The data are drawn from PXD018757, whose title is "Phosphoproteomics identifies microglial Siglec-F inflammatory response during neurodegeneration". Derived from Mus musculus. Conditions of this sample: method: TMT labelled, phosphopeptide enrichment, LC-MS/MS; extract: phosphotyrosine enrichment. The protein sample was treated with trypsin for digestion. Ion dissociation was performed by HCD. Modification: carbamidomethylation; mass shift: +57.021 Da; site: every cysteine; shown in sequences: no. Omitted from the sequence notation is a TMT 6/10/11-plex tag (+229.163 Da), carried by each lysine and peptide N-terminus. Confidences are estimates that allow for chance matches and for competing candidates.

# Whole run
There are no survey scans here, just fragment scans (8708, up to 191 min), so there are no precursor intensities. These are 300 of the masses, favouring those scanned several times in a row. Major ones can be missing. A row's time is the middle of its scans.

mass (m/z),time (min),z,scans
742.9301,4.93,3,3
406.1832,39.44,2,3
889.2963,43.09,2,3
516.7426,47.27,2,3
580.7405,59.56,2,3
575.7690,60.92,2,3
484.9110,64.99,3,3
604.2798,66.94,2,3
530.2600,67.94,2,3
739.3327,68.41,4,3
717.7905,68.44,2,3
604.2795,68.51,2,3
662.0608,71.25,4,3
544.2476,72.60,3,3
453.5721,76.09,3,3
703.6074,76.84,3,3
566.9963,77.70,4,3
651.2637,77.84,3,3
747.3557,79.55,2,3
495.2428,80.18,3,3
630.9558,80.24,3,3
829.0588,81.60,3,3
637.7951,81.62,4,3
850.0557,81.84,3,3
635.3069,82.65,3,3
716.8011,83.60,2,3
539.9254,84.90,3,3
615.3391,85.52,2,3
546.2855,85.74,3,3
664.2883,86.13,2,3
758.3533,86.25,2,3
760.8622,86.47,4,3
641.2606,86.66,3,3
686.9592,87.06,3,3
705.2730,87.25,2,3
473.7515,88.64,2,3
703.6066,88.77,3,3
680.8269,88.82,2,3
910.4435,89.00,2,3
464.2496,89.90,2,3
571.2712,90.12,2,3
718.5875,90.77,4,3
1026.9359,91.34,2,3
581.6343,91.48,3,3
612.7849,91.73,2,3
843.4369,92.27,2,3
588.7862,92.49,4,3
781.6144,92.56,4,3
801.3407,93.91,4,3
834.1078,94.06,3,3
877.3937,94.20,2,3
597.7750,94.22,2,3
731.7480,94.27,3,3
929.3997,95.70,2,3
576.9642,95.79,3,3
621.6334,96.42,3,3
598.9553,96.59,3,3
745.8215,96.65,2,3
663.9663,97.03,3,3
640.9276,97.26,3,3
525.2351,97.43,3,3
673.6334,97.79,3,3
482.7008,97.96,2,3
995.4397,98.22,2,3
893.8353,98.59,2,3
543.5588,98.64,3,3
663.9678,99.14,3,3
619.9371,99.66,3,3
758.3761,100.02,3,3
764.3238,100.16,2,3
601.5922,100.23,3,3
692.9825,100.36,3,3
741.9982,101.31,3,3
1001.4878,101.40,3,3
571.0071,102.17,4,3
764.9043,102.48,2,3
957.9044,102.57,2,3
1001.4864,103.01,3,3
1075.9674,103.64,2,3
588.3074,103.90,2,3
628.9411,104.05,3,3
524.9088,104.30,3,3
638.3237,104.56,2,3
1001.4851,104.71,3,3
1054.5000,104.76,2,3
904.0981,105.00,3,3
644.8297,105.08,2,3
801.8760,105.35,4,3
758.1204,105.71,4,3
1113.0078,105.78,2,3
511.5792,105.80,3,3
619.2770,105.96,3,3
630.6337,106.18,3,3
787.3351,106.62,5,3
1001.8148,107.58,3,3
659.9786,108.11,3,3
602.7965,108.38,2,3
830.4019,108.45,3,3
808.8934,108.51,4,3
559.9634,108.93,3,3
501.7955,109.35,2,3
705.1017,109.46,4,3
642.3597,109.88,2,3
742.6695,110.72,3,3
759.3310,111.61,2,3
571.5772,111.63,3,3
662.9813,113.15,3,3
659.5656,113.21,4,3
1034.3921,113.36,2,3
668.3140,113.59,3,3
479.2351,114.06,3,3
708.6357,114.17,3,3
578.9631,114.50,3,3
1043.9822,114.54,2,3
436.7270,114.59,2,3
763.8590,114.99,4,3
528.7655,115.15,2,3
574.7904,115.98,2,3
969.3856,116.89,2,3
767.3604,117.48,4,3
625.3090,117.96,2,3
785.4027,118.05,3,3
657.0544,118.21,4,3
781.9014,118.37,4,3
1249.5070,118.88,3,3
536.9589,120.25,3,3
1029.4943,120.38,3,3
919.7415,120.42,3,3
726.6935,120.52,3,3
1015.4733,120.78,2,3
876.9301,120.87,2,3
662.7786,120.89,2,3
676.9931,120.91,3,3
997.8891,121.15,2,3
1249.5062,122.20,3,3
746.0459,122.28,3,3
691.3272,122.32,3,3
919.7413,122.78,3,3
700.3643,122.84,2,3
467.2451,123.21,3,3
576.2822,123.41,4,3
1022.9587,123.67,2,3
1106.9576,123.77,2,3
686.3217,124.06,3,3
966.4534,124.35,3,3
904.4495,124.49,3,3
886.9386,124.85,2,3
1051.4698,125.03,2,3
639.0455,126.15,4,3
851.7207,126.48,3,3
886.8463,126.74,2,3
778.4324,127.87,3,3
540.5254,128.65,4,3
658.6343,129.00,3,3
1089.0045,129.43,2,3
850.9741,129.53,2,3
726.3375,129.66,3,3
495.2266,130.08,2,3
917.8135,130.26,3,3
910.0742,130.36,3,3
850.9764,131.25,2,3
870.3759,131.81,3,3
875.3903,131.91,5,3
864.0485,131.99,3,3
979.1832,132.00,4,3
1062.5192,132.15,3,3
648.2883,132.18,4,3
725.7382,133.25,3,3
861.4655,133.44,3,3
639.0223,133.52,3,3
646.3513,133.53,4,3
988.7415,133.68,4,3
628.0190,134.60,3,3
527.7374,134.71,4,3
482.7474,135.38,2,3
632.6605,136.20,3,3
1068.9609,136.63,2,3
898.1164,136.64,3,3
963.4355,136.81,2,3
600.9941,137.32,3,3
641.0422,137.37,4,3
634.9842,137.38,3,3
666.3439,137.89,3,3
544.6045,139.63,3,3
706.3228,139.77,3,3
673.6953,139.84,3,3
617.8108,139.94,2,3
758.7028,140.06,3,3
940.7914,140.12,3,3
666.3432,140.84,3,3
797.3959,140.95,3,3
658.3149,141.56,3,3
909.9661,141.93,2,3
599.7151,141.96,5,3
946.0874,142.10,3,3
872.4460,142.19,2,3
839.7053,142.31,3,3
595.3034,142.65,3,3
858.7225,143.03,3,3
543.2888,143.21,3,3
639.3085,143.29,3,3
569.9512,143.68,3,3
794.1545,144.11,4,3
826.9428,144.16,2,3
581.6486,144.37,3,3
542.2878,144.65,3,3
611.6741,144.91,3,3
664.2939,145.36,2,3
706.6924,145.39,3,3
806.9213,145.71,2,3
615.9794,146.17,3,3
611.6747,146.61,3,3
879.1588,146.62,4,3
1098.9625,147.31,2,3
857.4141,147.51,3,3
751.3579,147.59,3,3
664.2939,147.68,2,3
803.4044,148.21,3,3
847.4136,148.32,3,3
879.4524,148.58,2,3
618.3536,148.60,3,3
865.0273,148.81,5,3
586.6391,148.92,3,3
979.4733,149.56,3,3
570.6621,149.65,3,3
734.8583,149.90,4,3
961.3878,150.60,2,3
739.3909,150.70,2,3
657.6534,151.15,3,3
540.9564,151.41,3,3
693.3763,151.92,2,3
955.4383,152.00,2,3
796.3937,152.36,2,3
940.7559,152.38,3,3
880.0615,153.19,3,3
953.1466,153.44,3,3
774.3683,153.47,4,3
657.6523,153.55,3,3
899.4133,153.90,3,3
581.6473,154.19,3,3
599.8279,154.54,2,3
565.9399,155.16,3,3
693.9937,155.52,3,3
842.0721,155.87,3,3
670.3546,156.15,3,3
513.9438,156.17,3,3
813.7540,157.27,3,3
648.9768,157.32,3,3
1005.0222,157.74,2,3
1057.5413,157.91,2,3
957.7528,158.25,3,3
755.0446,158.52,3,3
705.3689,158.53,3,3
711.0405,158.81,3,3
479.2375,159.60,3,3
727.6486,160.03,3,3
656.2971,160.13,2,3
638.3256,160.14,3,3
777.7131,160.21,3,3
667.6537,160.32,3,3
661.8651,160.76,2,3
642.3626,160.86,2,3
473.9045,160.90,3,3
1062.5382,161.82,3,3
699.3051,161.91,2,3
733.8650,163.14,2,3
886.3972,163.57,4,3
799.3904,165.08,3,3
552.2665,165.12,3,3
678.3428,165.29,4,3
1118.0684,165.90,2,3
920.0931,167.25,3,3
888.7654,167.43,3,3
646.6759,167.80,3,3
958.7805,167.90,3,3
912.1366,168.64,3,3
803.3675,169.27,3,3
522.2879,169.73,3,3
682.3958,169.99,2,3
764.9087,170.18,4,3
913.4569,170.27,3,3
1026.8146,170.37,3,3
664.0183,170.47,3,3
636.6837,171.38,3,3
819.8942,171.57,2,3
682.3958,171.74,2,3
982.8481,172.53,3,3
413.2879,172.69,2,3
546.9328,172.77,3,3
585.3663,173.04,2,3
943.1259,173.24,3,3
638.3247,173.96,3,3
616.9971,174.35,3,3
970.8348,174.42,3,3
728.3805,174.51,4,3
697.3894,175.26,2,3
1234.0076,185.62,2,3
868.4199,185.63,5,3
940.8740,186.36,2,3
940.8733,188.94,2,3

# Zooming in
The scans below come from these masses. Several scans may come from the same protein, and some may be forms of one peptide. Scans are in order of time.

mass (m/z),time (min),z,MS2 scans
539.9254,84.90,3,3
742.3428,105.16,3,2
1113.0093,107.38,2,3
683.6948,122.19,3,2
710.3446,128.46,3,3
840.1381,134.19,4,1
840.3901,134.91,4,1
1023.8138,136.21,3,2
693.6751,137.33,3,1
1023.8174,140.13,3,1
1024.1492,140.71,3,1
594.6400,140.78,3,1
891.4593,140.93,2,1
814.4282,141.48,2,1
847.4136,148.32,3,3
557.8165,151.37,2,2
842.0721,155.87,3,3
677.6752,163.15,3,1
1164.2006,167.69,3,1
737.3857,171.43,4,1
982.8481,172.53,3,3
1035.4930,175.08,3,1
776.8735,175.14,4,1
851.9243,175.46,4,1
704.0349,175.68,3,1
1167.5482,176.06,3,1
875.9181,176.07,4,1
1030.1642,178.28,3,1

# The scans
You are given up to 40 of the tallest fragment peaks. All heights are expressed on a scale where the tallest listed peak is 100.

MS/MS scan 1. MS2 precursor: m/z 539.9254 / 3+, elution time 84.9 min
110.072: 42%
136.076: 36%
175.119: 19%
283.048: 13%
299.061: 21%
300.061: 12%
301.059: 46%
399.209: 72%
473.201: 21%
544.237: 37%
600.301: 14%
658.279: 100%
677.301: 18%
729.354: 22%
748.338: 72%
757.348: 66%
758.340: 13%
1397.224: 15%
Assignments:
175.119 → y1 +R
399.209 → y3 +HS
677.301 → y5 +YD
748.338 → y6 +A
473.201 → b1 +Y(+79.97)
544.237 → b2 +A
658.279 → b3 +N
757.348 → b4 +V
729.354 → a4
110.072 → immonium H
136.076 → immonium Y
Candidate peptides: {"Y(+79.97)ANVIAYDHSR": "99%"}

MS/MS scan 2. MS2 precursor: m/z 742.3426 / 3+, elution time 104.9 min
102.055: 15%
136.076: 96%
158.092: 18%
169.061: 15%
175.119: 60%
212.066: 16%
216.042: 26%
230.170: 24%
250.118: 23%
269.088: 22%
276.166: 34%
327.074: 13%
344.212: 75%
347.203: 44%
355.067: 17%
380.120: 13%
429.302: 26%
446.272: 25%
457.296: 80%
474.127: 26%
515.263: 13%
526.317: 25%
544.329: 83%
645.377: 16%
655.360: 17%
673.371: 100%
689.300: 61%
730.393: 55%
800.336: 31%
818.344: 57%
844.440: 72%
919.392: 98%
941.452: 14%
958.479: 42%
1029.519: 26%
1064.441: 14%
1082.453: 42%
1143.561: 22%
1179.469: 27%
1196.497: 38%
Assignments:
175.119 → y1 +R
276.166 → y2 +T
347.203 → y3 +A
446.272 → y4 +V
689.300 → y5 +Y(+79.97)
818.344 → y6 +E
919.392 → y7 +T
1082.453 → y8 +Y
1196.497 → y9 +N
344.212 → b1 +N
457.296 → b2 +L
544.329 → b3 +S
673.371 → b4 +E
730.393 → b5 +G
844.440 → b6 +N
958.479 → b7 +N
1029.519 → b8 +A
1143.561 → b9 +N
158.092 → y1-17
800.336 → y6-18
1064.441 → y8-18
1179.469 → y9-17
526.317 → b3-18
655.360 → b4-18
941.452 → b7-17
429.302 → a2
645.377 → a4
474.127 → internal-TEY(+79.97)
102.055 → immonium E
136.076 → immonium Y
216.042 → immonium Y(ph)
230.170 → intact tag
Candidate peptides: {"NLSEGNNANYTEY(+79.97)VATR": "99%"}

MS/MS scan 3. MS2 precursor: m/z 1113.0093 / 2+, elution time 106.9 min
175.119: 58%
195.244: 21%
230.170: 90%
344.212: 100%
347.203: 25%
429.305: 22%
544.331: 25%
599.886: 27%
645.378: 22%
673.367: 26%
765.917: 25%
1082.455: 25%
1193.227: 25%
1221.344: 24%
Same neutral mass as scan 2, at another charge, but 2 min later. The peaks in common include that scan's b1, b3, b4, y1, y3 and y8.
Assignments:
175.119 → y1 +R
347.203 → y3 +AT
1082.455 → y8
344.212 → b1 +N
544.331 → b3 +LS
673.367 → b4 +E
429.305 → a2
645.378 → a4
230.170 → intact tag
Candidate peptides: {"NLSEGNNANYTEY(+79.97)VATR": "50%", "NLSEGNNANY(+79.97)TEYVATR": "30%", "NLSEGNNANYT(+79.97)EYVATR": "5%"}

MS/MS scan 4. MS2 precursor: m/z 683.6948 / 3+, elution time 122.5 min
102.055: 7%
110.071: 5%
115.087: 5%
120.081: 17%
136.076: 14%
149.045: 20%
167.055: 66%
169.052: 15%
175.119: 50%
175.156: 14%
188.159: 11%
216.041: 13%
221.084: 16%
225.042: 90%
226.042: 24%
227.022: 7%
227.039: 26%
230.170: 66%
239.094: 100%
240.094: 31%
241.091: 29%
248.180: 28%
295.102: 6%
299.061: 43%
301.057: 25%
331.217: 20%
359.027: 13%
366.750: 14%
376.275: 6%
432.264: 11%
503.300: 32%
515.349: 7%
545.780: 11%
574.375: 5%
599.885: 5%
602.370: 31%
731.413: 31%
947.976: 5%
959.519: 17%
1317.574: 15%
Assignments:
175.119 → y1 +R
366.750 → y4^2 +SLK
545.780 → y6^2 +Y(+79.97)D
331.217 → b1 +T
432.264 → b2 +T
503.300 → b3 +A
602.370 → b4 +V
731.413 → b5 +E
959.519 → b7 +ID
1317.574 → b9 +Y(+79.97)D
515.349 → y2-17
574.375 → a4
102.055 → immonium E
136.076 → immonium Y
216.041 → immonium Y(ph)
230.170 → intact tag
Candidate peptides: {"TTAVEIDY(+79.97)DSLKR": "99%"}

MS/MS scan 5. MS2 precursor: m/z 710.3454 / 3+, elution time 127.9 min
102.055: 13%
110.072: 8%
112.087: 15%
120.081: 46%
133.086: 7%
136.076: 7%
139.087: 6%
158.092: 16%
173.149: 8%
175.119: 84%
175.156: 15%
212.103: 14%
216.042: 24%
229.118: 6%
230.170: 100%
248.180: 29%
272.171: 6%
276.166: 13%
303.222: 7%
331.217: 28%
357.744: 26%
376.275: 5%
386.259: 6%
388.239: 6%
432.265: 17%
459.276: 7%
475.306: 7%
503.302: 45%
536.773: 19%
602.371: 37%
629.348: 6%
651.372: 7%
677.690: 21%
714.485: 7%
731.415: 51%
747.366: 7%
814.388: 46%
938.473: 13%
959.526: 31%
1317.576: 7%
Compared with scan 4, this peptide measures about 79.95 Da heavier. Shared peaks include that scan's b1, b2, b3, b4, b5, b7, b9 and y1.
Assignments:
175.119 → y1 +R
331.217 → b1 +T
432.265 → b2 +T
503.302 → b3 +A
602.371 → b4 +V
731.415 → b5 +E
959.526 → b7 +ID
1317.576 → b9 +Y(+79.97)D
158.092 → y1-17
714.485 → y4-98
357.744 → y4-98^2
536.773 → y6-98^2
303.222 → a1
475.306 → a3
677.690 → precursor-98^3
229.118 → internal-VE
102.055 → immonium E
112.087 → immonium R-17
136.076 → immonium Y
216.042 → immonium Y(ph)
230.170 → intact tag
Candidate peptides: {"TTAVEIDY(+79.97)DS(+79.97)LKR": "90%"}

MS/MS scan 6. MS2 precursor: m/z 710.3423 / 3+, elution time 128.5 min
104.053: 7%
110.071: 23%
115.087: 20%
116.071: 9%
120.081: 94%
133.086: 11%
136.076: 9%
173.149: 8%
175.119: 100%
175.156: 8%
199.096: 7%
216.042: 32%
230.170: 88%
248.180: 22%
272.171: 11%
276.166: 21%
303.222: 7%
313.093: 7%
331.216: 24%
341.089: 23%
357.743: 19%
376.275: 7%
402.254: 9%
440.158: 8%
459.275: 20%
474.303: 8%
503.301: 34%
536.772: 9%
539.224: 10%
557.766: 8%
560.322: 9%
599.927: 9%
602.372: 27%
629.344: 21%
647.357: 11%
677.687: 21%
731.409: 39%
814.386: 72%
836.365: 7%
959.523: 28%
Same precursor as scan 5. The peaks in common include scan 5's b1, b3, b4, b5, b7 and y1.
Assignments:
175.119 → y1 +R
331.216 → b1 +T
503.301 → b3 +TA
602.372 → b4 +V
731.409 → b5 +E
959.523 → b7 +ID
357.743 → y4-98^2
536.772 → y6-98^2
303.222 → a1
677.687 → precursor-98^3
136.076 → immonium Y
216.042 → immonium Y(ph)
230.170 → intact tag
Candidate peptides: {"TTAVEIDY(+79.97)DS(+79.97)LKR": "90%"}

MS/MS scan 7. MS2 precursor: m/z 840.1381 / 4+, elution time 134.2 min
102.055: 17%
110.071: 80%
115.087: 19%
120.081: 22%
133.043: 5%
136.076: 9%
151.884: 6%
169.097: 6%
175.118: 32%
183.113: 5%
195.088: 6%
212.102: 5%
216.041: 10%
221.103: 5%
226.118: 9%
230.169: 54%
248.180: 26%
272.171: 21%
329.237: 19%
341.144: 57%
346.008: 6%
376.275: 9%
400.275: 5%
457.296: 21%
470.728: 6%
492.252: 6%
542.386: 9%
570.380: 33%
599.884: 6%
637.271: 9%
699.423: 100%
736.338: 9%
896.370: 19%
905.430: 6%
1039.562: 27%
Assignments:
175.118 → y1 +R
637.271 → y5
736.338 → y6 +V
896.370 → y7 +C
329.237 → b1 +V
400.275 → b2 +A
457.296 → b3 +G
570.380 → b4 +L
699.423 → b5 +E
1039.562 → b8 +PQD
542.386 → a4
195.088 → internal-HG
226.118 → internal-PQ
341.144 → internal-PQD
102.055 → immonium E
110.071 → immonium H
120.081 → immonium F
133.043 → immonium C(cam)
136.076 → immonium Y
216.041 → immonium Y(ph)
230.169 → intact tag
Candidate peptides: {"VAGLEPQDLVEAHGTFY(+79.97)TSHCVNTSCR": "65%", "VAGLEPQDLVEAHGTFYTS(+79.97)HCVNTSCR": "10%", "VAGLEPQDLVEAHGTFYT(+79.97)SHCVNTSCR": "5%", "VAGLEPQDLVEAHGT(+79.97)FYTSHCVNTSCR": "5%"}

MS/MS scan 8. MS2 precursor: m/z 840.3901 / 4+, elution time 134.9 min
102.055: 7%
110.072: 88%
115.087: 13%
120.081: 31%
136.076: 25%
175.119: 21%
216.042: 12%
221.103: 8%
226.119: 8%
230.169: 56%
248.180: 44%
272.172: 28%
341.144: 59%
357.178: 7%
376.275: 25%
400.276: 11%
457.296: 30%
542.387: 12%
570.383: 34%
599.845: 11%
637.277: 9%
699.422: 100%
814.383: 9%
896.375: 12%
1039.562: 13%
Assignments:
175.119 → y1 +R
637.277 → y5
896.375 → y7 +CV
400.276 → b2 +VA
457.296 → b3 +G
570.383 → b4 +L
699.422 → b5 +E
1039.562 → b8 +PQD
542.387 → a4
226.119 → internal-PQ
341.144 → internal-PQD
357.178 → internal-QDL
102.055 → immonium E
110.072 → immonium H
120.081 → immonium F
136.076 → immonium Y
216.042 → immonium Y(ph)
230.169 → intact tag
Candidate peptides: {"VAGLEPQDLVEAHGTFY(+79.97)TSHCVNTSCR isolated at M+1": "60%", "VAGLEPQDLVEAHGTFYTS(+79.97)HCVNTSCR isolated at M+1": "10%", "VAGLEPQDLVEAHGTFYT(+79.97)SHCVNTSCR isolated at M+1": "10%", "VAGLEPQDLVEAHGT(+79.97)FYTSHCVNTSCR isolated at M+1": "5%"}

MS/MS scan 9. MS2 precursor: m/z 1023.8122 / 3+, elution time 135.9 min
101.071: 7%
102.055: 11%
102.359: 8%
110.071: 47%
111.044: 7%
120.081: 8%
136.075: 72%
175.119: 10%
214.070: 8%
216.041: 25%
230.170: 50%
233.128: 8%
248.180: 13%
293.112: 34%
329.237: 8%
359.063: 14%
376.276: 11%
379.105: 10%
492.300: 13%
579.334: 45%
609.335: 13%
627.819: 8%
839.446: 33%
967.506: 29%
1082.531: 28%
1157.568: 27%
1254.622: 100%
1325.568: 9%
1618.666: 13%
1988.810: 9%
Assignments:
175.119 → y1 +R
609.335 → y5
1157.568 → y10
1254.622 → y11 +P
627.819 → y11^2
329.237 → b1 +V
492.300 → b2 +Y
579.334 → b3 +S
839.446 → b5 +PY
967.506 → b6 +Q
1082.531 → b7 +D
1325.568 → b8 +Y(+79.97)
293.112 → internal-YE
359.063 → internal-DY(+79.97)
101.071 → immonium Q
102.055 → immonium E
110.071 → immonium H
136.075 → immonium Y
216.041 → immonium Y(ph)
230.170 → intact tag
Candidate peptides: {"VYSPYQDY(+79.97)YEVVPPNAHEATYVR": "80%", "VYSPYQDYY(+79.97)EVVPPNAHEATYVR": "15%"}

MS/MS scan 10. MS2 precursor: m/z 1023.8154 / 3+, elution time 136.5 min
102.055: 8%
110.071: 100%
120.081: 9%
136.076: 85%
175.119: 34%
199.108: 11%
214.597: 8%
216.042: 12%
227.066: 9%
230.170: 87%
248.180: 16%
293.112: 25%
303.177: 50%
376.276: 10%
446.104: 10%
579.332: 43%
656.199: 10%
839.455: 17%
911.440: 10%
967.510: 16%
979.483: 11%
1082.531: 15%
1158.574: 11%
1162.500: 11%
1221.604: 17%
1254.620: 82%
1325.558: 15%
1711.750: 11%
Assignments:
175.119 → y1 +R
1254.620 → y11
579.332 → b3 +VYS
839.455 → b5 +PY
967.510 → b6 +Q
1082.531 → b7 +D
1325.558 → b8 +Y(+79.97)
293.112 → internal-YE
102.055 → immonium E
110.071 → immonium H
136.076 → immonium Y
216.042 → immonium Y(ph)
230.170 → intact tag
Candidate peptides: {"VYSPYQDY(+79.97)YEVVPPNAHEATYVR": "85%", "VYSPYQDYY(+79.97)EVVPPNAHEATYVR": "5%"}

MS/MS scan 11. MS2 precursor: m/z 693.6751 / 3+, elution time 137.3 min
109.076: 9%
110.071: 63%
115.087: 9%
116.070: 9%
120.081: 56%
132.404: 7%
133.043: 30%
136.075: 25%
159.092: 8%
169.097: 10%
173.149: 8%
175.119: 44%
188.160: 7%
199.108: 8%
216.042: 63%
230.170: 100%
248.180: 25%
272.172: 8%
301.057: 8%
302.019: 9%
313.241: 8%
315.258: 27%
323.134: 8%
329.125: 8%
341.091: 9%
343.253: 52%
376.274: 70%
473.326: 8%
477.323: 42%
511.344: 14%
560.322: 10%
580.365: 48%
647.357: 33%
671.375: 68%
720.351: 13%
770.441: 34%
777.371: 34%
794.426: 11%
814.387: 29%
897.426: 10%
Assignments:
376.274 → y1 +K
477.323 → y2 +T
720.351 → y3 +Y(+79.97)
777.371 → y4 +G
343.253 → b1 +L
511.344 → b3 +PA
671.375 → b4 +C
770.441 → b5 +V
315.258 → a1
329.125 → internal-PAC
133.043 → immonium C(cam)
136.075 → immonium Y
216.042 → immonium Y(ph)
230.170 → intact tag
Candidate peptides: {"LPACVVDCGTGY(+79.97)TK": "99%"}

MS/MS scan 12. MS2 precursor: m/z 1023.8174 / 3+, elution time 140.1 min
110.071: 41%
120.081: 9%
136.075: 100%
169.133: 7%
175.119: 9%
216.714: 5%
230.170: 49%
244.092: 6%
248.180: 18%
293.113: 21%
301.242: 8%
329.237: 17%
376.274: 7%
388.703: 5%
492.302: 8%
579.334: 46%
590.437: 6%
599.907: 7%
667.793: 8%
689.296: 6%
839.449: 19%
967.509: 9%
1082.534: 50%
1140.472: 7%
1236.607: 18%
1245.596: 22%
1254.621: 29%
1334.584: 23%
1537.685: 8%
The same precursor as scan 10, but 4 min later. A modification may sit on another residue here, which would move the fragments between the two sites. Recurring here: that scan's b3, b5, b6, b7 and y1.
Assignments:
175.119 → y1 +R
689.296 → y5
1140.472 → y9
1334.584 → y11 +PP
667.793 → y11^2
329.237 → b1 +V
492.302 → b2 +Y
579.334 → b3 +S
839.449 → b5 +PY
967.509 → b6 +Q
1082.534 → b7 +D
1245.596 → b8 +Y
1537.685 → b10 +YE
301.242 → a1
244.092 → internal-QD
293.113 → internal-YE
110.071 → immonium H
136.075 → immonium Y
230.170 → intact tag
Candidate peptides: {"VYSPYQDYYEVVPPNAHEATY(+79.97)VR": "60%", "VYSPYQDYYEVVPPNAHEAT(+79.97)YVR": "40%"}

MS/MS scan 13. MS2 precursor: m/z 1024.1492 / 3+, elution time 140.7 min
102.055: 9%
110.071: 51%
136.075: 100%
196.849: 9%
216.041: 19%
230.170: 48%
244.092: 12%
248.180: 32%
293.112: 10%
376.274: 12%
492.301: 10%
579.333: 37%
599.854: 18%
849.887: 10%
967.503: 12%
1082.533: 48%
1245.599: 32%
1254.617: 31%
Assignments:
1254.617 → y11
492.301 → b2 +VY
579.333 → b3 +S
967.503 → b6 +PYQ
1082.533 → b7 +D
1245.599 → b8 +Y
244.092 → internal-QD
102.055 → immonium E
110.071 → immonium H
136.075 → immonium Y
216.041 → immonium Y(ph)
230.170 → intact tag
Candidate peptides: {"VYSPYQDYY(+79.97)EVVPPNAHEATYVR isolated at M+1": "75%", "VYSPYQDY(+79.97)YEVVPPNAHEATYVR isolated at M+1": "5%"}

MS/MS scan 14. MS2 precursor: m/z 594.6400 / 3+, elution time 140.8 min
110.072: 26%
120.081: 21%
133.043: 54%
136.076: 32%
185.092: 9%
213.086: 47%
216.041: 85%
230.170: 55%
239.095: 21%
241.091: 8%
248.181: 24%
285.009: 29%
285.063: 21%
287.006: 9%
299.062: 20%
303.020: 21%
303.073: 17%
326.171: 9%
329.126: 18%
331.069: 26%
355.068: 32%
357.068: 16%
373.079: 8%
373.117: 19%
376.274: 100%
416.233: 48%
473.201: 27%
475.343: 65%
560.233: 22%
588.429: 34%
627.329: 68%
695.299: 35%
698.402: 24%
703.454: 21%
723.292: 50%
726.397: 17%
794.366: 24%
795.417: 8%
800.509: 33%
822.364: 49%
Assignments:
376.274 → y1 +K
475.343 → y2 +V
588.429 → y3 +L
703.454 → y4 +D
800.509 → y5 +P
473.201 → b1 +Y(+79.97)
560.233 → b2 +S
723.292 → b3 +Y
822.364 → b4 +V
695.299 → a3
794.366 → a4
326.171 → internal-PDL
373.117 → internal-CPD
133.043 → immonium C(cam)
136.076 → immonium Y
216.041 → immonium Y(ph)
230.170 → intact tag
Candidate peptides: {"Y(+79.97)SYVCPDLVK": "95%"}

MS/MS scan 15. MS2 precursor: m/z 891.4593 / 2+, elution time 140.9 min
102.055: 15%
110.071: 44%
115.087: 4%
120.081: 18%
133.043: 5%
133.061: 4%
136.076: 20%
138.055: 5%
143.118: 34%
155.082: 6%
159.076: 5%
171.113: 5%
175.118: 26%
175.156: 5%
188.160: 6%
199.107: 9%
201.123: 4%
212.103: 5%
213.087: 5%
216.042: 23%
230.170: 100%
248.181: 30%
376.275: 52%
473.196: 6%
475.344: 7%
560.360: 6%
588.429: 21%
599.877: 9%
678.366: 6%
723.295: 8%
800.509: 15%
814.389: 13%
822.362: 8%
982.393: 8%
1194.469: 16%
Same neutral mass as scan 14, in a different charge state and at about the same time. Recurring here: that scan's b1, b3, b4, y1, y2, y3 and y5.
Assignments:
376.275 → y1 +K
475.344 → y2 +V
588.429 → y3 +L
800.509 → y5 +PD
473.196 → b1 +Y(+79.97)
723.295 → b3 +SY
822.362 → b4 +V
982.393 → b5 +C
1194.469 → b7 +PD
133.043 → immonium C(cam)
136.076 → immonium Y
216.042 → immonium Y(ph)
230.170 → intact tag
Candidate peptides: {"Y(+79.97)SYVCPDLVK": "55%", "YSY(+79.97)VCPDLVK": "45%"}

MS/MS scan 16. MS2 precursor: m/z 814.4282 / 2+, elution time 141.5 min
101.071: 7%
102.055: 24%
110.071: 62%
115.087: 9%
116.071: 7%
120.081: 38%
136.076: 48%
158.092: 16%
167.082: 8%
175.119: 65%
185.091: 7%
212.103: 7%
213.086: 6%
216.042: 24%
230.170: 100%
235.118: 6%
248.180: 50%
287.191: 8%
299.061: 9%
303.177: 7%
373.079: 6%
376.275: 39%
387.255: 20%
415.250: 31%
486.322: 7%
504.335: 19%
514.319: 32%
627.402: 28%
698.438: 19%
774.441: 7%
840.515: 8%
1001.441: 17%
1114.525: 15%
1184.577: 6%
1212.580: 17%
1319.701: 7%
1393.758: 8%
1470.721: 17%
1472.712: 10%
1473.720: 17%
Assignments:
175.119 → y1 +R
303.177 → y2 +Q
1001.441 → y8
1114.525 → y9 +L
287.191 → b1 +G
415.250 → b2 +Q
514.319 → b3 +V
627.402 → b4 +L
698.438 → b5 +A
840.515 → b7 +AA
1212.580 → b9 +Y(+79.97)E
158.092 → y1-17
387.255 → a2
486.322 → a3
373.079 → internal-Y(+79.97)E
101.071 → immonium Q
102.055 → immonium E
136.076 → immonium Y
216.042 → immonium Y(ph)
230.170 → intact tag
Candidate peptides: {"GQVLAAAY(+79.97)ELQR": "99%"}

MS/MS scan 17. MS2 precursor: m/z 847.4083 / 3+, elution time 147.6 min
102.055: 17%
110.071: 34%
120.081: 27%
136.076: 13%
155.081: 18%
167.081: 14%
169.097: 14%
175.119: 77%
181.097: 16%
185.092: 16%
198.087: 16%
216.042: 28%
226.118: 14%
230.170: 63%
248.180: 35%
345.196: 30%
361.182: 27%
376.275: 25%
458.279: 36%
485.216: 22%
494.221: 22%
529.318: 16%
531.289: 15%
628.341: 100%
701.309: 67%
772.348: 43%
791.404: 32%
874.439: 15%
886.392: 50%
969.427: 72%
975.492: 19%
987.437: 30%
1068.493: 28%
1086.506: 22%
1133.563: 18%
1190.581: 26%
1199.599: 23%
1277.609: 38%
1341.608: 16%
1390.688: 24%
Assignments:
175.119 → y1 +R
361.182 → y3 +AD
181.097 → y3^2
531.289 → y5 +GI
628.341 → y6 +P
791.404 → y7 +Y
1341.608 → y13
345.196 → b1 +D
458.279 → b2 +L
701.309 → b3 +Y(+79.97)
772.348 → b4 +A
886.392 → b5 +N
987.437 → b6 +T
1086.506 → b7 +V
1199.599 → b8 +L
874.439 → y8-64
975.492 → y9-64
1133.563 → y11-64
1190.581 → y12-64
1277.609 → y13-64
1390.688 → y14-64
969.427 → b6-18
1068.493 → b7-18
155.081 → internal-PG
136.076 → immonium Y
216.042 → immonium Y(ph)
230.170 → intact tag
Candidate peptides: {"DLY(+79.97)ANTVLSGGTTM(+15.99)YPGIADR": "50%", "DLY(+79.97)ANTVLSGGTTM(+15.99)YPGLADR": "50%"}

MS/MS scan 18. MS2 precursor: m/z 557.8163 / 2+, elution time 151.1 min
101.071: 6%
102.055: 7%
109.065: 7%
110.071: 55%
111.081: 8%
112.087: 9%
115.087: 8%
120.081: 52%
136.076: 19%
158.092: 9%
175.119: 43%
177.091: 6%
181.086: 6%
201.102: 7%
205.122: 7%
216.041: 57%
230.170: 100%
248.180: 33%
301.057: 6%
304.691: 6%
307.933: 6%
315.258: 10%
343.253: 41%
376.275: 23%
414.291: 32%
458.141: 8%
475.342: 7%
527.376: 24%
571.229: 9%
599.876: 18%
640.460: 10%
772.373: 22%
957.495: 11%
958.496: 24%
Assignments:
175.119 → y1 +R
772.373 → y6
343.253 → b1 +L
414.291 → b2 +A
527.376 → b3 +I
640.460 → b4 +L
158.092 → y1-17
458.141 → y3-17
571.229 → y4-17
315.258 → a1
112.087 → immonium R-17
136.076 → immonium Y
216.041 → immonium Y(ph)
230.170 → intact tag
Candidate peptides: {"LAILGY(+79.97)R": "50%", "IAILGY(+79.97)R": "50%"}

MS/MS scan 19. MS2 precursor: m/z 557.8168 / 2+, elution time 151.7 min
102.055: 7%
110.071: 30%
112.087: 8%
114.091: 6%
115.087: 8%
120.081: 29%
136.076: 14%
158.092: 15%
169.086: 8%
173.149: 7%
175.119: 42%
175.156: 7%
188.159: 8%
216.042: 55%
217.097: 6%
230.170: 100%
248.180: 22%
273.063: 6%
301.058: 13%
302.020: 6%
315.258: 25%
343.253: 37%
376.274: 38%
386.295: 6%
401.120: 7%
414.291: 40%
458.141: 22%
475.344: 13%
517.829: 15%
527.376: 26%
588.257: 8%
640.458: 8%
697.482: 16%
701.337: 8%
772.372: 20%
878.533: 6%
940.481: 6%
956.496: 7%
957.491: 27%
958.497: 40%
Assignments:
175.119 → y1 +R
588.257 → y4 +LGY(+79.97)
701.337 → y5 +I
772.372 → y6 +A
343.253 → b1 +L
414.291 → b2 +A
527.376 → b3 +I
640.458 → b4 +L
697.482 → b5 +G
158.092 → y1-17
401.120 → y2-17
458.141 → y3-17
315.258 → a1
386.295 → a2
112.087 → immonium R-17
136.076 → immonium Y
216.042 → immonium Y(ph)
230.170 → intact tag
Candidate peptides: {"LAILGY(+79.97)R": "50%", "IAILGY(+79.97)R": "50%"}

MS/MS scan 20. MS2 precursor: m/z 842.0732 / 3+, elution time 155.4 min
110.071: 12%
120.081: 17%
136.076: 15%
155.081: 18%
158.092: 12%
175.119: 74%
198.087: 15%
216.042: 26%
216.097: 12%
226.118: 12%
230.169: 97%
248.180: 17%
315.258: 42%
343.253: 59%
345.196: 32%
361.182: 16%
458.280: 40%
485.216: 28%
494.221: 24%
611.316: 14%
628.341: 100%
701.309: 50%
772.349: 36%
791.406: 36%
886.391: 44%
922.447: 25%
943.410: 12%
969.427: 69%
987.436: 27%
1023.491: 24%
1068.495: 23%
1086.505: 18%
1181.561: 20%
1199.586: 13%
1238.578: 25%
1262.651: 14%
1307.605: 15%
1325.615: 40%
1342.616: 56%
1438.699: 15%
Assignments:
175.119 → y1 +R
361.182 → y3 +AD
628.341 → y6 +PGI
791.406 → y7 +Y
922.447 → y8 +M
1023.491 → y9 +T
1181.561 → y11 +GT
1238.578 → y12 +G
1325.615 → y13 +S
1438.699 → y14 +L
345.196 → b1 +D
458.280 → b2 +L
701.309 → b3 +Y(+79.97)
772.349 → b4 +A
886.391 → b5 +N
987.436 → b6 +T
1086.505 → b7 +V
1199.586 → b8 +L
158.092 → y1-17
611.316 → y6-17
1307.605 → y13-18
969.427 → b6-18
1068.495 → b7-18
155.081 → internal-PG
198.087 → internal-NT-18
216.097 → internal-NT
136.076 → immonium Y
216.042 → immonium Y(ph)
230.169 → intact tag
Candidate peptides: {"DLY(+79.97)ANTVLSGGTTMYPGIADR": "50%", "DLY(+79.97)ANTVLSGGTTMYPGLADR": "50%"}

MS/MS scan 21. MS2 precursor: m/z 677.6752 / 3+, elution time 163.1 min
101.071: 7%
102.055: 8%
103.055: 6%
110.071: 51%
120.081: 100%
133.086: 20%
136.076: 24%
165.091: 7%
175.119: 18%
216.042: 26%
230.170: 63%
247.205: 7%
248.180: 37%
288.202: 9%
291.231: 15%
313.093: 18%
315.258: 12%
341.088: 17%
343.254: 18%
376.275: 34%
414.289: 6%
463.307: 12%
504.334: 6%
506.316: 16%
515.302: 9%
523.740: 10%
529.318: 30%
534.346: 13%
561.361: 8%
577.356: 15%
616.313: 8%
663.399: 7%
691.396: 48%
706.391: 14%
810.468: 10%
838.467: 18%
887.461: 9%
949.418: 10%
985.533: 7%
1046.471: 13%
Assignments:
376.275 → y1 +K
463.307 → y2 +S
534.346 → y3 +A
706.391 → y5 +GD
949.418 → y6 +Y(+79.97)
1046.471 → y7 +P
523.740 → y7^2
343.254 → b1 +I
506.316 → b2 +Y
577.356 → b3 +A
691.396 → b4 +N
838.467 → b5 +F
985.533 → b6 +F
315.258 → a1
663.399 → a4
810.468 → a5
313.093 → internal-PY(+79.97)-28
341.088 → internal-PY(+79.97)
120.081 → immonium F
136.076 → immonium Y
216.042 → immonium Y(ph)
230.170 → intact tag
Candidate peptides: {"IYANFFPY(+79.97)GDASK": "99%"}

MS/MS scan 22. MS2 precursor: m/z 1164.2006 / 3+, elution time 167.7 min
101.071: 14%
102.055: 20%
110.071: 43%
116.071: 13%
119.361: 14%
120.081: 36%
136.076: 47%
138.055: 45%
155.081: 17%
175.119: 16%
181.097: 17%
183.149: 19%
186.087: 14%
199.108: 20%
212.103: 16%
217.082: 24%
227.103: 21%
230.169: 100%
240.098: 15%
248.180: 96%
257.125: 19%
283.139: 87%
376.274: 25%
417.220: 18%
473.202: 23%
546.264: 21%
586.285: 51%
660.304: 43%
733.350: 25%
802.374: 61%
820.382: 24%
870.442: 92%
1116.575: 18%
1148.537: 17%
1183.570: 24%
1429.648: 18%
Assignments:
175.119 → y1 +R
417.220 → y3 +NQ
546.264 → y4 +E
660.304 → y5 +N
870.442 → y7 +PL
1183.570 → y10 +PES
473.202 → b1 +Y(+79.97)
586.285 → b2 +I
733.350 → b3 +F
820.382 → b4 +S
802.374 → b4-18
1429.648 → b11-98
155.081 → internal-PG
186.087 → internal-GQ
199.108 → internal-PE-28
212.103 → internal-PGG
217.082 → internal-SE
227.103 → internal-PE
257.125 → internal-QQ
283.139 → internal-PGQ
101.071 → immonium Q
102.055 → immonium E
120.081 → immonium F
136.076 → immonium Y
230.169 → intact tag
Candidate peptides: {"Y(+79.97)IFSPGGLSES(+79.97)PGQLEQQPESPLNENQR": "35%", "Y(+79.97)IFS(+79.97)PGGLSESPGQLEQQPESPLNENQR": "25%", "Y(+79.97)IFSPGGLS(+79.97)ESPGQLEQQPESPLNENQR": "25%"}

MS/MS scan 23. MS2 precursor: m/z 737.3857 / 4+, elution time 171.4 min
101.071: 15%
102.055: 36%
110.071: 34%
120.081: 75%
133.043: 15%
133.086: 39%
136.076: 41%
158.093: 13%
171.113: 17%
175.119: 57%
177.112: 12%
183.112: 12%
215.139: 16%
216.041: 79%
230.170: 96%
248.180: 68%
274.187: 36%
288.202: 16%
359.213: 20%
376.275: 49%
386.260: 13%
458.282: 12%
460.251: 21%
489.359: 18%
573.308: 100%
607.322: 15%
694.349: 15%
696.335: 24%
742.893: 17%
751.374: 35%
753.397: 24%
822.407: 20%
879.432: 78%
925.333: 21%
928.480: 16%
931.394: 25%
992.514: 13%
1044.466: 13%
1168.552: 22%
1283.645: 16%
Assignments:
175.119 → y1 +R
274.187 → y2 +V
460.251 → y4 +GE
607.322 → y5 +F
694.349 → y6 +S
751.374 → y7 +G
822.407 → y8 +A
879.432 → y9 +G
992.514 → y10 +I
359.213 → b1 +E
458.282 → b2 +V
573.308 → b3 +D
742.893 → b8^2
928.480 → b11^2 +IEE
158.093 → y1-17
753.397 → b5-18
171.113 → internal-IG
102.055 → immonium E
120.081 → immonium F
136.076 → immonium Y
216.041 → immonium Y(ph)
230.170 → intact tag
Candidate peptides: {"EVDPTY(+79.97)IKIEEVIGAGSFGEVR": "90%", "EVDPT(+79.97)YIKIEEVIGAGSFGEVR": "5%"}

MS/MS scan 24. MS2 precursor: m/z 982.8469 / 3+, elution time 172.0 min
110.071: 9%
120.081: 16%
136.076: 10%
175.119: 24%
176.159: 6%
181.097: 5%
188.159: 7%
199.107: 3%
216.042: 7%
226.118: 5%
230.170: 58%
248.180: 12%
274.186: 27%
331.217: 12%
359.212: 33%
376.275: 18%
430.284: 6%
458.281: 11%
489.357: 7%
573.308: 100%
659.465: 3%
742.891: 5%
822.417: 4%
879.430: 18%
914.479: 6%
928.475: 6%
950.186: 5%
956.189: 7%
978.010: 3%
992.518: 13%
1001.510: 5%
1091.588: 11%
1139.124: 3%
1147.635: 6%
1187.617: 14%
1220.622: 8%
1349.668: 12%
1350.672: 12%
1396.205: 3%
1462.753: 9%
The same neutral mass as scan 23, at another charge. Recurring here: that scan's b3, b8^2, b11^2, y1, y2, y8, y9 and y10.
Assignments:
175.119 → y1 +R
274.186 → y2 +V
822.417 → y8
879.430 → y9 +G
992.518 → y10 +I
1091.588 → y11 +V
1220.622 → y12 +E
1349.668 → y13 +E
1462.753 → y14 +I
1187.617 → y19^2
359.212 → b1 +E
458.281 → b2 +V
573.308 → b3 +D
742.891 → b8^2
928.475 → b11^2 +IEE
978.010 → b12^2 +V
331.217 → a1
430.284 → a2
950.186 → precursor-98^3
181.097 → internal-PT-18
199.107 → internal-PT
120.081 → immonium F
136.076 → immonium Y
216.042 → immonium Y(ph)
230.170 → intact tag
1350.672 → y13 isotope
Candidate peptides: {"EVDPTY(+79.97)IKIEEVIGAGSFGEVR": "98%"}

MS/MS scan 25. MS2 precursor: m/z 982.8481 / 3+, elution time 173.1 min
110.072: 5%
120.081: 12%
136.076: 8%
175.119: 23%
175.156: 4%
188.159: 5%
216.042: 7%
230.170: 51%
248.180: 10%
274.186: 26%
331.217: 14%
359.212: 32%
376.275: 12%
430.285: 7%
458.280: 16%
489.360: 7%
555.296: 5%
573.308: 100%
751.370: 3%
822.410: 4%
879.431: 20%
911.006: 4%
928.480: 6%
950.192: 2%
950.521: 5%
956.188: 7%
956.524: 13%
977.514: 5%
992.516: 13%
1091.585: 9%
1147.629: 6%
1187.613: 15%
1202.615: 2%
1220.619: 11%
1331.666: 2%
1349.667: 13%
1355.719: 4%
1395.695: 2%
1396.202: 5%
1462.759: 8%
The same precursor as scan 24. Shared peaks include that scan's y8, y9, y10, y11, y12, y13, y14 and y19^2.
Assignments:
175.119 → y1 +R
274.186 → y2 +V
751.370 → y7
822.410 → y8 +A
879.431 → y9 +G
992.516 → y10 +I
1091.585 → y11 +V
1220.619 → y12 +E
1349.667 → y13 +E
1462.759 → y14 +I
1187.613 → y19^2
359.212 → b1 +E
458.280 → b2 +V
573.308 → b3 +D
928.480 → b11^2
1202.615 → y12-18
1331.666 → y13-18
555.296 → b3-18
331.217 → a1
430.285 → a2
950.192 → precursor-98^3
120.081 → immonium F
136.076 → immonium Y
216.042 → immonium Y(ph)
230.170 → intact tag
950.521 → precursor-98^3 isotope
Candidate peptides: {"EVDPTY(+79.97)IKIEEVIGAGSFGEVR": "95%"}

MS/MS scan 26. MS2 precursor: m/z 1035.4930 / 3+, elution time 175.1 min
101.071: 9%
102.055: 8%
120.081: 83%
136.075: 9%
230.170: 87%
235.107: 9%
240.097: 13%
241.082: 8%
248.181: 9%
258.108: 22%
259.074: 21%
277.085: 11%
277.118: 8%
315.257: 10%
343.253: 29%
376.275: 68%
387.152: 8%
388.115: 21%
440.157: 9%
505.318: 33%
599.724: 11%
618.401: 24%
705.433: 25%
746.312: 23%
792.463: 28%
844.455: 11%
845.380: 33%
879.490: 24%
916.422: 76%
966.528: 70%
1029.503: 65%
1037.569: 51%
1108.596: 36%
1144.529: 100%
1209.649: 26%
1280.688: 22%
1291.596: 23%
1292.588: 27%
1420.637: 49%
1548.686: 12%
Assignments:
376.275 → y1 +K
505.318 → y2 +E
618.401 → y3 +L
705.433 → y4 +S
792.463 → y5 +S
879.490 → y6 +S
966.528 → y7 +S
1037.569 → y8 +A
1108.596 → y9 +A
1209.649 → y10 +T
1280.688 → y11 +A
343.253 → b1 +L
746.312 → b3 +CY(+79.97)
845.380 → b4 +V
916.422 → b5 +A
1029.503 → b6 +L
1144.529 → b7 +D
1291.596 → b8 +F
1420.637 → b9 +E
1548.686 → b10 +Q
1292.588 → y21-18^2
315.257 → a1
240.097 → internal-EQ-18
258.108 → internal-EQ
259.074 → internal-EM(+15.99)-18
277.085 → internal-EM(+15.99)
277.118 → internal-FE
387.152 → internal-EQE
101.071 → immonium Q
102.055 → immonium E
120.081 → immonium F
136.075 → immonium Y
230.170 → intact tag
Candidate peptides: {"LCY(+79.97)VALDFEQEM(+15.99)ATAASSSSLEK": "99%"}

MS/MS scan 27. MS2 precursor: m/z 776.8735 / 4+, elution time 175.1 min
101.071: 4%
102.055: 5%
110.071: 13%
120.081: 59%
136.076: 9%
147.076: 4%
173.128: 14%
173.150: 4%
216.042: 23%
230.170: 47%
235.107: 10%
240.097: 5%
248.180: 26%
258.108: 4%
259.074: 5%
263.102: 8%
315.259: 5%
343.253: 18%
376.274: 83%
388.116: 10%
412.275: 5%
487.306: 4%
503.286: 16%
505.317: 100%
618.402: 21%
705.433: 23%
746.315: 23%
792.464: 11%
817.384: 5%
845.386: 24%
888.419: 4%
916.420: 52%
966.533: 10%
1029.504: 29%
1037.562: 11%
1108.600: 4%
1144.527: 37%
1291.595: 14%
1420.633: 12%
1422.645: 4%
The same neutral mass as scan 26, in a different charge state and at about the same time. The peaks in common include that scan's y1, y2, y3, y4, y5, y7, y8 and y9.
Assignments:
376.274 → y1 +K
505.317 → y2 +E
618.402 → y3 +L
705.433 → y4 +S
792.464 → y5 +S
966.533 → y7 +SS
1037.562 → y8 +A
1108.600 → y9 +A
343.253 → b1 +L
503.286 → b2 +C
746.315 → b3 +Y(+79.97)
845.386 → b4 +V
916.420 → b5 +A
1029.504 → b6 +L
1144.527 → b7 +D
1291.595 → b8 +F
1420.633 → b9 +E
487.306 → y2-18
315.259 → a1
817.384 → a4
888.419 → a5
235.107 → internal-DF-28
240.097 → internal-EQ-18
258.108 → internal-EQ
263.102 → internal-DF
101.071 → immonium Q
102.055 → immonium E
120.081 → immonium F
136.076 → immonium Y
216.042 → immonium Y(ph)
230.170 → intact tag
Candidate peptides: {"LCY(+79.97)VALDFEQEM(+15.99)ATAASSSSLEK": "99%"}

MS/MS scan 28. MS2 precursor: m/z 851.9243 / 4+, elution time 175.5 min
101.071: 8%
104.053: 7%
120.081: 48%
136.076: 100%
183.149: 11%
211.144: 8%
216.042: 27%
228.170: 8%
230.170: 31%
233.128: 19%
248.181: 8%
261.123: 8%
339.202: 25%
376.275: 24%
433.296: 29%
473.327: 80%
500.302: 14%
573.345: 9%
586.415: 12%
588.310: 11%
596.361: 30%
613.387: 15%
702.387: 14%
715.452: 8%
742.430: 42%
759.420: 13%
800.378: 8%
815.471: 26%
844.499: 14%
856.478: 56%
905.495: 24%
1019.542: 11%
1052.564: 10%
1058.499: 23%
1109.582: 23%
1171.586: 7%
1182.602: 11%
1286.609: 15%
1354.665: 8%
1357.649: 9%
Assignments:
376.275 → y1 +K
433.296 → y2 +G
596.361 → y3 +Y
759.420 → y4 +Y
856.478 → y5 +P
1019.542 → y6 +Y
1182.602 → y7 +Y
500.302 → b3 +VGN
613.387 → b4 +I
742.430 → b5 +E
905.495 → b6 +Y
1052.564 → b7 +F
1109.582 → b8 +G
1354.665 → b11 +MGG
183.149 → internal-PL-28
211.144 → internal-PL
233.128 → internal-YP-28
261.123 → internal-YP
339.202 → internal-PLQ
101.071 → immonium Q
104.053 → immonium M
120.081 → immonium F
136.076 → immonium Y
230.170 → intact tag
Candidate peptides: {"VGNIEYFGMGGYYGFPLQYYPYYGK": "99%"}

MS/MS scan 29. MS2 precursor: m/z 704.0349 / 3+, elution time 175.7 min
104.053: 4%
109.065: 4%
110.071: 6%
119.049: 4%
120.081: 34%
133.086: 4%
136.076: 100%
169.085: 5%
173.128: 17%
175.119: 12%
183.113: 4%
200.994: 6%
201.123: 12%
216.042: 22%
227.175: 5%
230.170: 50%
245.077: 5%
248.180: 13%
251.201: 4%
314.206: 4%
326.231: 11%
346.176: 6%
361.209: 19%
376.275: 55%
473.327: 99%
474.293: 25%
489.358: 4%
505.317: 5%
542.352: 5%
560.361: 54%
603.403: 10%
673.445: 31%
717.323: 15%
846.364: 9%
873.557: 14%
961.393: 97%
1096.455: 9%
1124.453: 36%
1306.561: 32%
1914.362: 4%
Assignments:
376.275 → y1 +K
473.327 → y2 +P
560.361 → y3 +S
673.445 → y4 +L
873.557 → y6 +SI
361.209 → b1 +M
474.293 → b2 +I
717.323 → b3 +Y(+79.97)
846.364 → b4 +E
961.393 → b5 +D
1124.453 → b6 +Y
542.352 → y3-18
1306.561 → b8-18
1096.455 → a6
173.128 → internal-IS-28
183.113 → internal-IS-18
201.123 → internal-IS
227.175 → internal-IL
245.077 → internal-ED
314.206 → internal-ISI
104.053 → immonium M
136.076 → immonium Y
216.042 → immonium Y(ph)
230.170 → intact tag
Candidate peptides: {"MIY(+79.97)EDYISILSPK": "99%"}

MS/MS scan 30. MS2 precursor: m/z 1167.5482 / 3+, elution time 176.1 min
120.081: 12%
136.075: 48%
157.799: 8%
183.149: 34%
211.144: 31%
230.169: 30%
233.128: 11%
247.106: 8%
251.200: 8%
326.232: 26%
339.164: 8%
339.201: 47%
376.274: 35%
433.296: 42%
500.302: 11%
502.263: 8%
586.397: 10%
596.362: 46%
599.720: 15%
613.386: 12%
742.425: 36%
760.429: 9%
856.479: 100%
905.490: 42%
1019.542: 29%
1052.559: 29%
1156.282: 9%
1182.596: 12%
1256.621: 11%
Assignments:
376.274 → y1 +K
433.296 → y2 +G
596.362 → y3 +Y
856.479 → y5 +PY
1019.542 → y6 +Y
1182.596 → y7 +Y
500.302 → b3 +VGN
613.386 → b4 +I
742.425 → b5 +E
905.490 → b6 +Y
1052.559 → b7 +F
1256.621 → b9 +GM(+15.99)
183.149 → internal-PL-28
211.144 → internal-PL
339.201 → internal-PLQ
502.263 → internal-PLQY
120.081 → immonium F
136.075 → immonium Y
230.169 → intact tag
Candidate peptides: {"VGNIEYFGM(+15.99)GGY(+79.97)YGFPLQYYPYYGK": "45%", "VGNIEYFGM(+15.99)GGYY(+79.97)GFPLQYYPYYGK": "45%", "VGNIEYFGM(+15.99)GGYYGFPLQY(+79.97)YPYYGK": "5%"}

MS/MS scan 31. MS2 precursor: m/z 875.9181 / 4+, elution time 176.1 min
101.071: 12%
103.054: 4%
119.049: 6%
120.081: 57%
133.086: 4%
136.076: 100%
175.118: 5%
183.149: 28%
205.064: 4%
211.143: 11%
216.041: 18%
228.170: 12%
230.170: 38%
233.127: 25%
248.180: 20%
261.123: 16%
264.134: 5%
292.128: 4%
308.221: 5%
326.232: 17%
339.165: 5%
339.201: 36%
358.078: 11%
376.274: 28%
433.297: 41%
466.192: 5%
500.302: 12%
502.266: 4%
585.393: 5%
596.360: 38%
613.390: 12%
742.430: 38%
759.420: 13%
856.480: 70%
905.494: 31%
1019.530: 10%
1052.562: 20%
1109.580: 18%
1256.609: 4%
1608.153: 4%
Assignments:
376.274 → y1 +K
433.297 → y2 +G
596.360 → y3 +Y
759.420 → y4 +Y
856.480 → y5 +P
1019.530 → y6 +Y
500.302 → b3 +VGN
613.390 → b4 +I
742.430 → b5 +E
905.494 → b6 +Y
1052.562 → b7 +F
1109.580 → b8 +G
1256.609 → b9 +M(+15.99)
585.393 → a4
183.149 → internal-PL-28
205.064 → internal-GM(+15.99)
211.143 → internal-PL
233.127 → internal-YP-28
261.123 → internal-YP
339.201 → internal-PLQ
101.071 → immonium Q
120.081 → immonium F
136.076 → immonium Y
216.041 → immonium Y(ph)
230.170 → intact tag
Candidate peptides: {"VGNIEYFGM(+15.99)GGYYGFPLQY(+79.97)YPYYGK": "40%", "VGNIEYFGM(+15.99)GGY(+79.97)YGFPLQYYPYYGK": "25%", "VGNIEYFGM(+15.99)GGYY(+79.97)GFPLQYYPYYGK": "25%", "VGNIEYFGM(+15.99)GGYYGFPLQYY(+79.97)PYYGK": "5%"}

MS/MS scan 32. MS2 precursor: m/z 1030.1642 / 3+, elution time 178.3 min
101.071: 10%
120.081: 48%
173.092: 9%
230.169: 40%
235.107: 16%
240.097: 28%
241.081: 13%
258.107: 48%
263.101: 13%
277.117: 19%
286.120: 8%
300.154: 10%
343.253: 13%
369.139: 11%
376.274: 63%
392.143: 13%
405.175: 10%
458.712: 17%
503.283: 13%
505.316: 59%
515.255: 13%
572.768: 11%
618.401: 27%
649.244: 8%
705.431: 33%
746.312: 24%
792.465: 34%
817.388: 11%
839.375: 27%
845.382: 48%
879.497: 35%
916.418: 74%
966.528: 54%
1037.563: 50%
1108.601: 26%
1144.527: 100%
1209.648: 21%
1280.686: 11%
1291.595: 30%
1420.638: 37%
Against scan 26, this peptide measures about 15.99 Da lighter. Recurring here: that scan's y4, y5, y6, y7, y8, y9, y10 and y11.
Assignments:
376.274 → y1 +K
505.316 → y2 +E
618.401 → y3 +L
705.431 → y4 +S
792.465 → y5 +S
879.497 → y6 +S
966.528 → y7 +S
1037.563 → y8 +A
1108.601 → y9 +A
1209.648 → y10 +T
1280.686 → y11 +A
343.253 → b1 +L
503.283 → b2 +C
746.312 → b3 +Y(+79.97)
845.382 → b4 +V
916.418 → b5 +A
1144.527 → b7 +LD
1291.595 → b8 +F
1420.638 → b9 +E
817.388 → a4
173.092 → internal-AT
235.107 → internal-DF-28
240.097 → internal-EQ-18
258.107 → internal-EQ
263.101 → internal-DF
277.117 → internal-FE
300.154 → internal-ALD
392.143 → internal-DFE
405.175 → internal-FEQ
101.071 → immonium Q
120.081 → immonium F
230.169 → intact tag
Candidate peptides: {"LCY(+79.97)VALDFEQEMATAASSSSLEK": "99%"}

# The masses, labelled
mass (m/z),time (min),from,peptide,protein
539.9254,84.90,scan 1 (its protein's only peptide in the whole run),Y(+79.97)ANVIAYDHSR,Ptprs (or a close relative) (rests on one peptide)
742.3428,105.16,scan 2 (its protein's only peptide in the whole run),NLSEGNNANYTEY(+79.97)VATR,Cdkl5 (rests on one peptide)
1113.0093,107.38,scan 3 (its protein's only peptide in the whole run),NLSEGNNANYTEY(+79.97)VATR (site uncertain),Cdkl5 (rests on one peptide)
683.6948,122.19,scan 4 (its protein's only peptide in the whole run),TTAVEIDY(+79.97)DSLKR,Fyb1 (rests on one peptide)
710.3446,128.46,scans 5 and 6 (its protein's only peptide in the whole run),TTAVEIDY(+79.97)DS(+79.97)LKR,Fyb1 (rests on one peptide)
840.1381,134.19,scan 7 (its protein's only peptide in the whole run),VAGLEPQDLVEAHGTFY(+79.97)TSHCVNTSCR (site uncertain),Sirt2 (rests on one peptide)
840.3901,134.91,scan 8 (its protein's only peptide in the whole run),VAGLEPQDLVEAHGTFY(+79.97)TSHCVNTSCR isolated at M+1 (site uncertain),Sirt2 (rests on one peptide)
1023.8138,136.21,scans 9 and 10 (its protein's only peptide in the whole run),VYSPYQDY(+79.97)YEVVPPNAHEATYVR (site uncertain),Plekhb1 (rests on one peptide)
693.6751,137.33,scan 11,LPACVVDCGTGY(+79.97)TK,Actr3
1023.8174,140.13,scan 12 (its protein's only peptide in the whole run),VYSPYQDYYEVVPPNAHEATY(+79.97)VR (site uncertain),Plekhb1 (rests on one peptide)
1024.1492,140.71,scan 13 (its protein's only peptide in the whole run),VYSPYQDYY(+79.97)EVVPPNAHEATYVR isolated at M+1 (uncertain),"Plekhb1, if the peptide is right (rests on one peptide)"
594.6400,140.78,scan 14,Y(+79.97)SYVCPDLVK,Actr3
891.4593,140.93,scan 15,Y(+79.97)SYVCPDLVK (site uncertain),Actr3
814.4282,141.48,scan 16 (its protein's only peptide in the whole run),GQVLAAAY(+79.97)ELQR,Sptbn2 (rests on one peptide)
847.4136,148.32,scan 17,DLY(+79.97)ANTVLSGGTTM(+15.99)YPGIADR (I or L uncertain),Actg1 (or a close relative)
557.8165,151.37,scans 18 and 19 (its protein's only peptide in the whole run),LAILGY(+79.97)R (I or L uncertain),Rheb (or a close relative) (rests on one peptide)
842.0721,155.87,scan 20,DLY(+79.97)ANTVLSGGTTMYPGIADR (I or L uncertain),Actg1 (or a close relative)
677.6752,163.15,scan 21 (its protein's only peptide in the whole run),IYANFFPY(+79.97)GDASK,Hpca (or a close relative) (rests on one peptide)
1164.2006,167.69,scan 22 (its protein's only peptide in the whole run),Y(+79.97)IFSPGGLSES(+79.97)PGQLEQQPESPLNENQR (site uncertain),Tyro3 (rests on one peptide)
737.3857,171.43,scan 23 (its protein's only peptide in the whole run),EVDPTY(+79.97)IKIEEVIGAGSFGEVR (site uncertain),Ephb6 (rests on one peptide)
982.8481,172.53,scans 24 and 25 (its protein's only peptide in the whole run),EVDPTY(+79.97)IKIEEVIGAGSFGEVR,Ephb6 (rests on one peptide)
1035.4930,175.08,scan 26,LCY(+79.97)VALDFEQEM(+15.99)ATAASSSSLEK,Actg1 (or a close relative)
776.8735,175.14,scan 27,LCY(+79.97)VALDFEQEM(+15.99)ATAASSSSLEK,Actg1 (or a close relative)
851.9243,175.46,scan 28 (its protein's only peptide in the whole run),VGNIEYFGMGGYYGFPLQYYPYYGK,Atp1b1 (rests on one peptide)
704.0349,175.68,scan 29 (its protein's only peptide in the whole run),MIY(+79.97)EDYISILSPK,Rgs17 (rests on one peptide)
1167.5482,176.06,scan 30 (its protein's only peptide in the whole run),VGNIEYFGM(+15.99)GGY(+79.97)YGFPLQYYPYYGK (site uncertain),Atp1b1 (rests on one peptide)
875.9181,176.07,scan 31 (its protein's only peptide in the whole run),VGNIEYFGM(+15.99)GGYYGFPLQY(+79.97)YPYYGK (site uncertain),Atp1b1 (rests on one peptide)
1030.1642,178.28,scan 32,LCY(+79.97)VALDFEQEMATAASSSSLEK,Actg1 (or a close relative)

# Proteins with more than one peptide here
- Scans 11, 14 and 15: 2 peptides of Actin-related protein 3 (Actr3, Q99JY9). These scans cover residues 5-18 and 231-240 of its 418 residues.
- Scans 17, 20, 26, 27 and 32: 2 peptides of Actin, cytoplasmic 2 (Actg1, P63260). These scans cover residues 216-238 and 292-312 of its 375 residues. Each could also come from a close relative.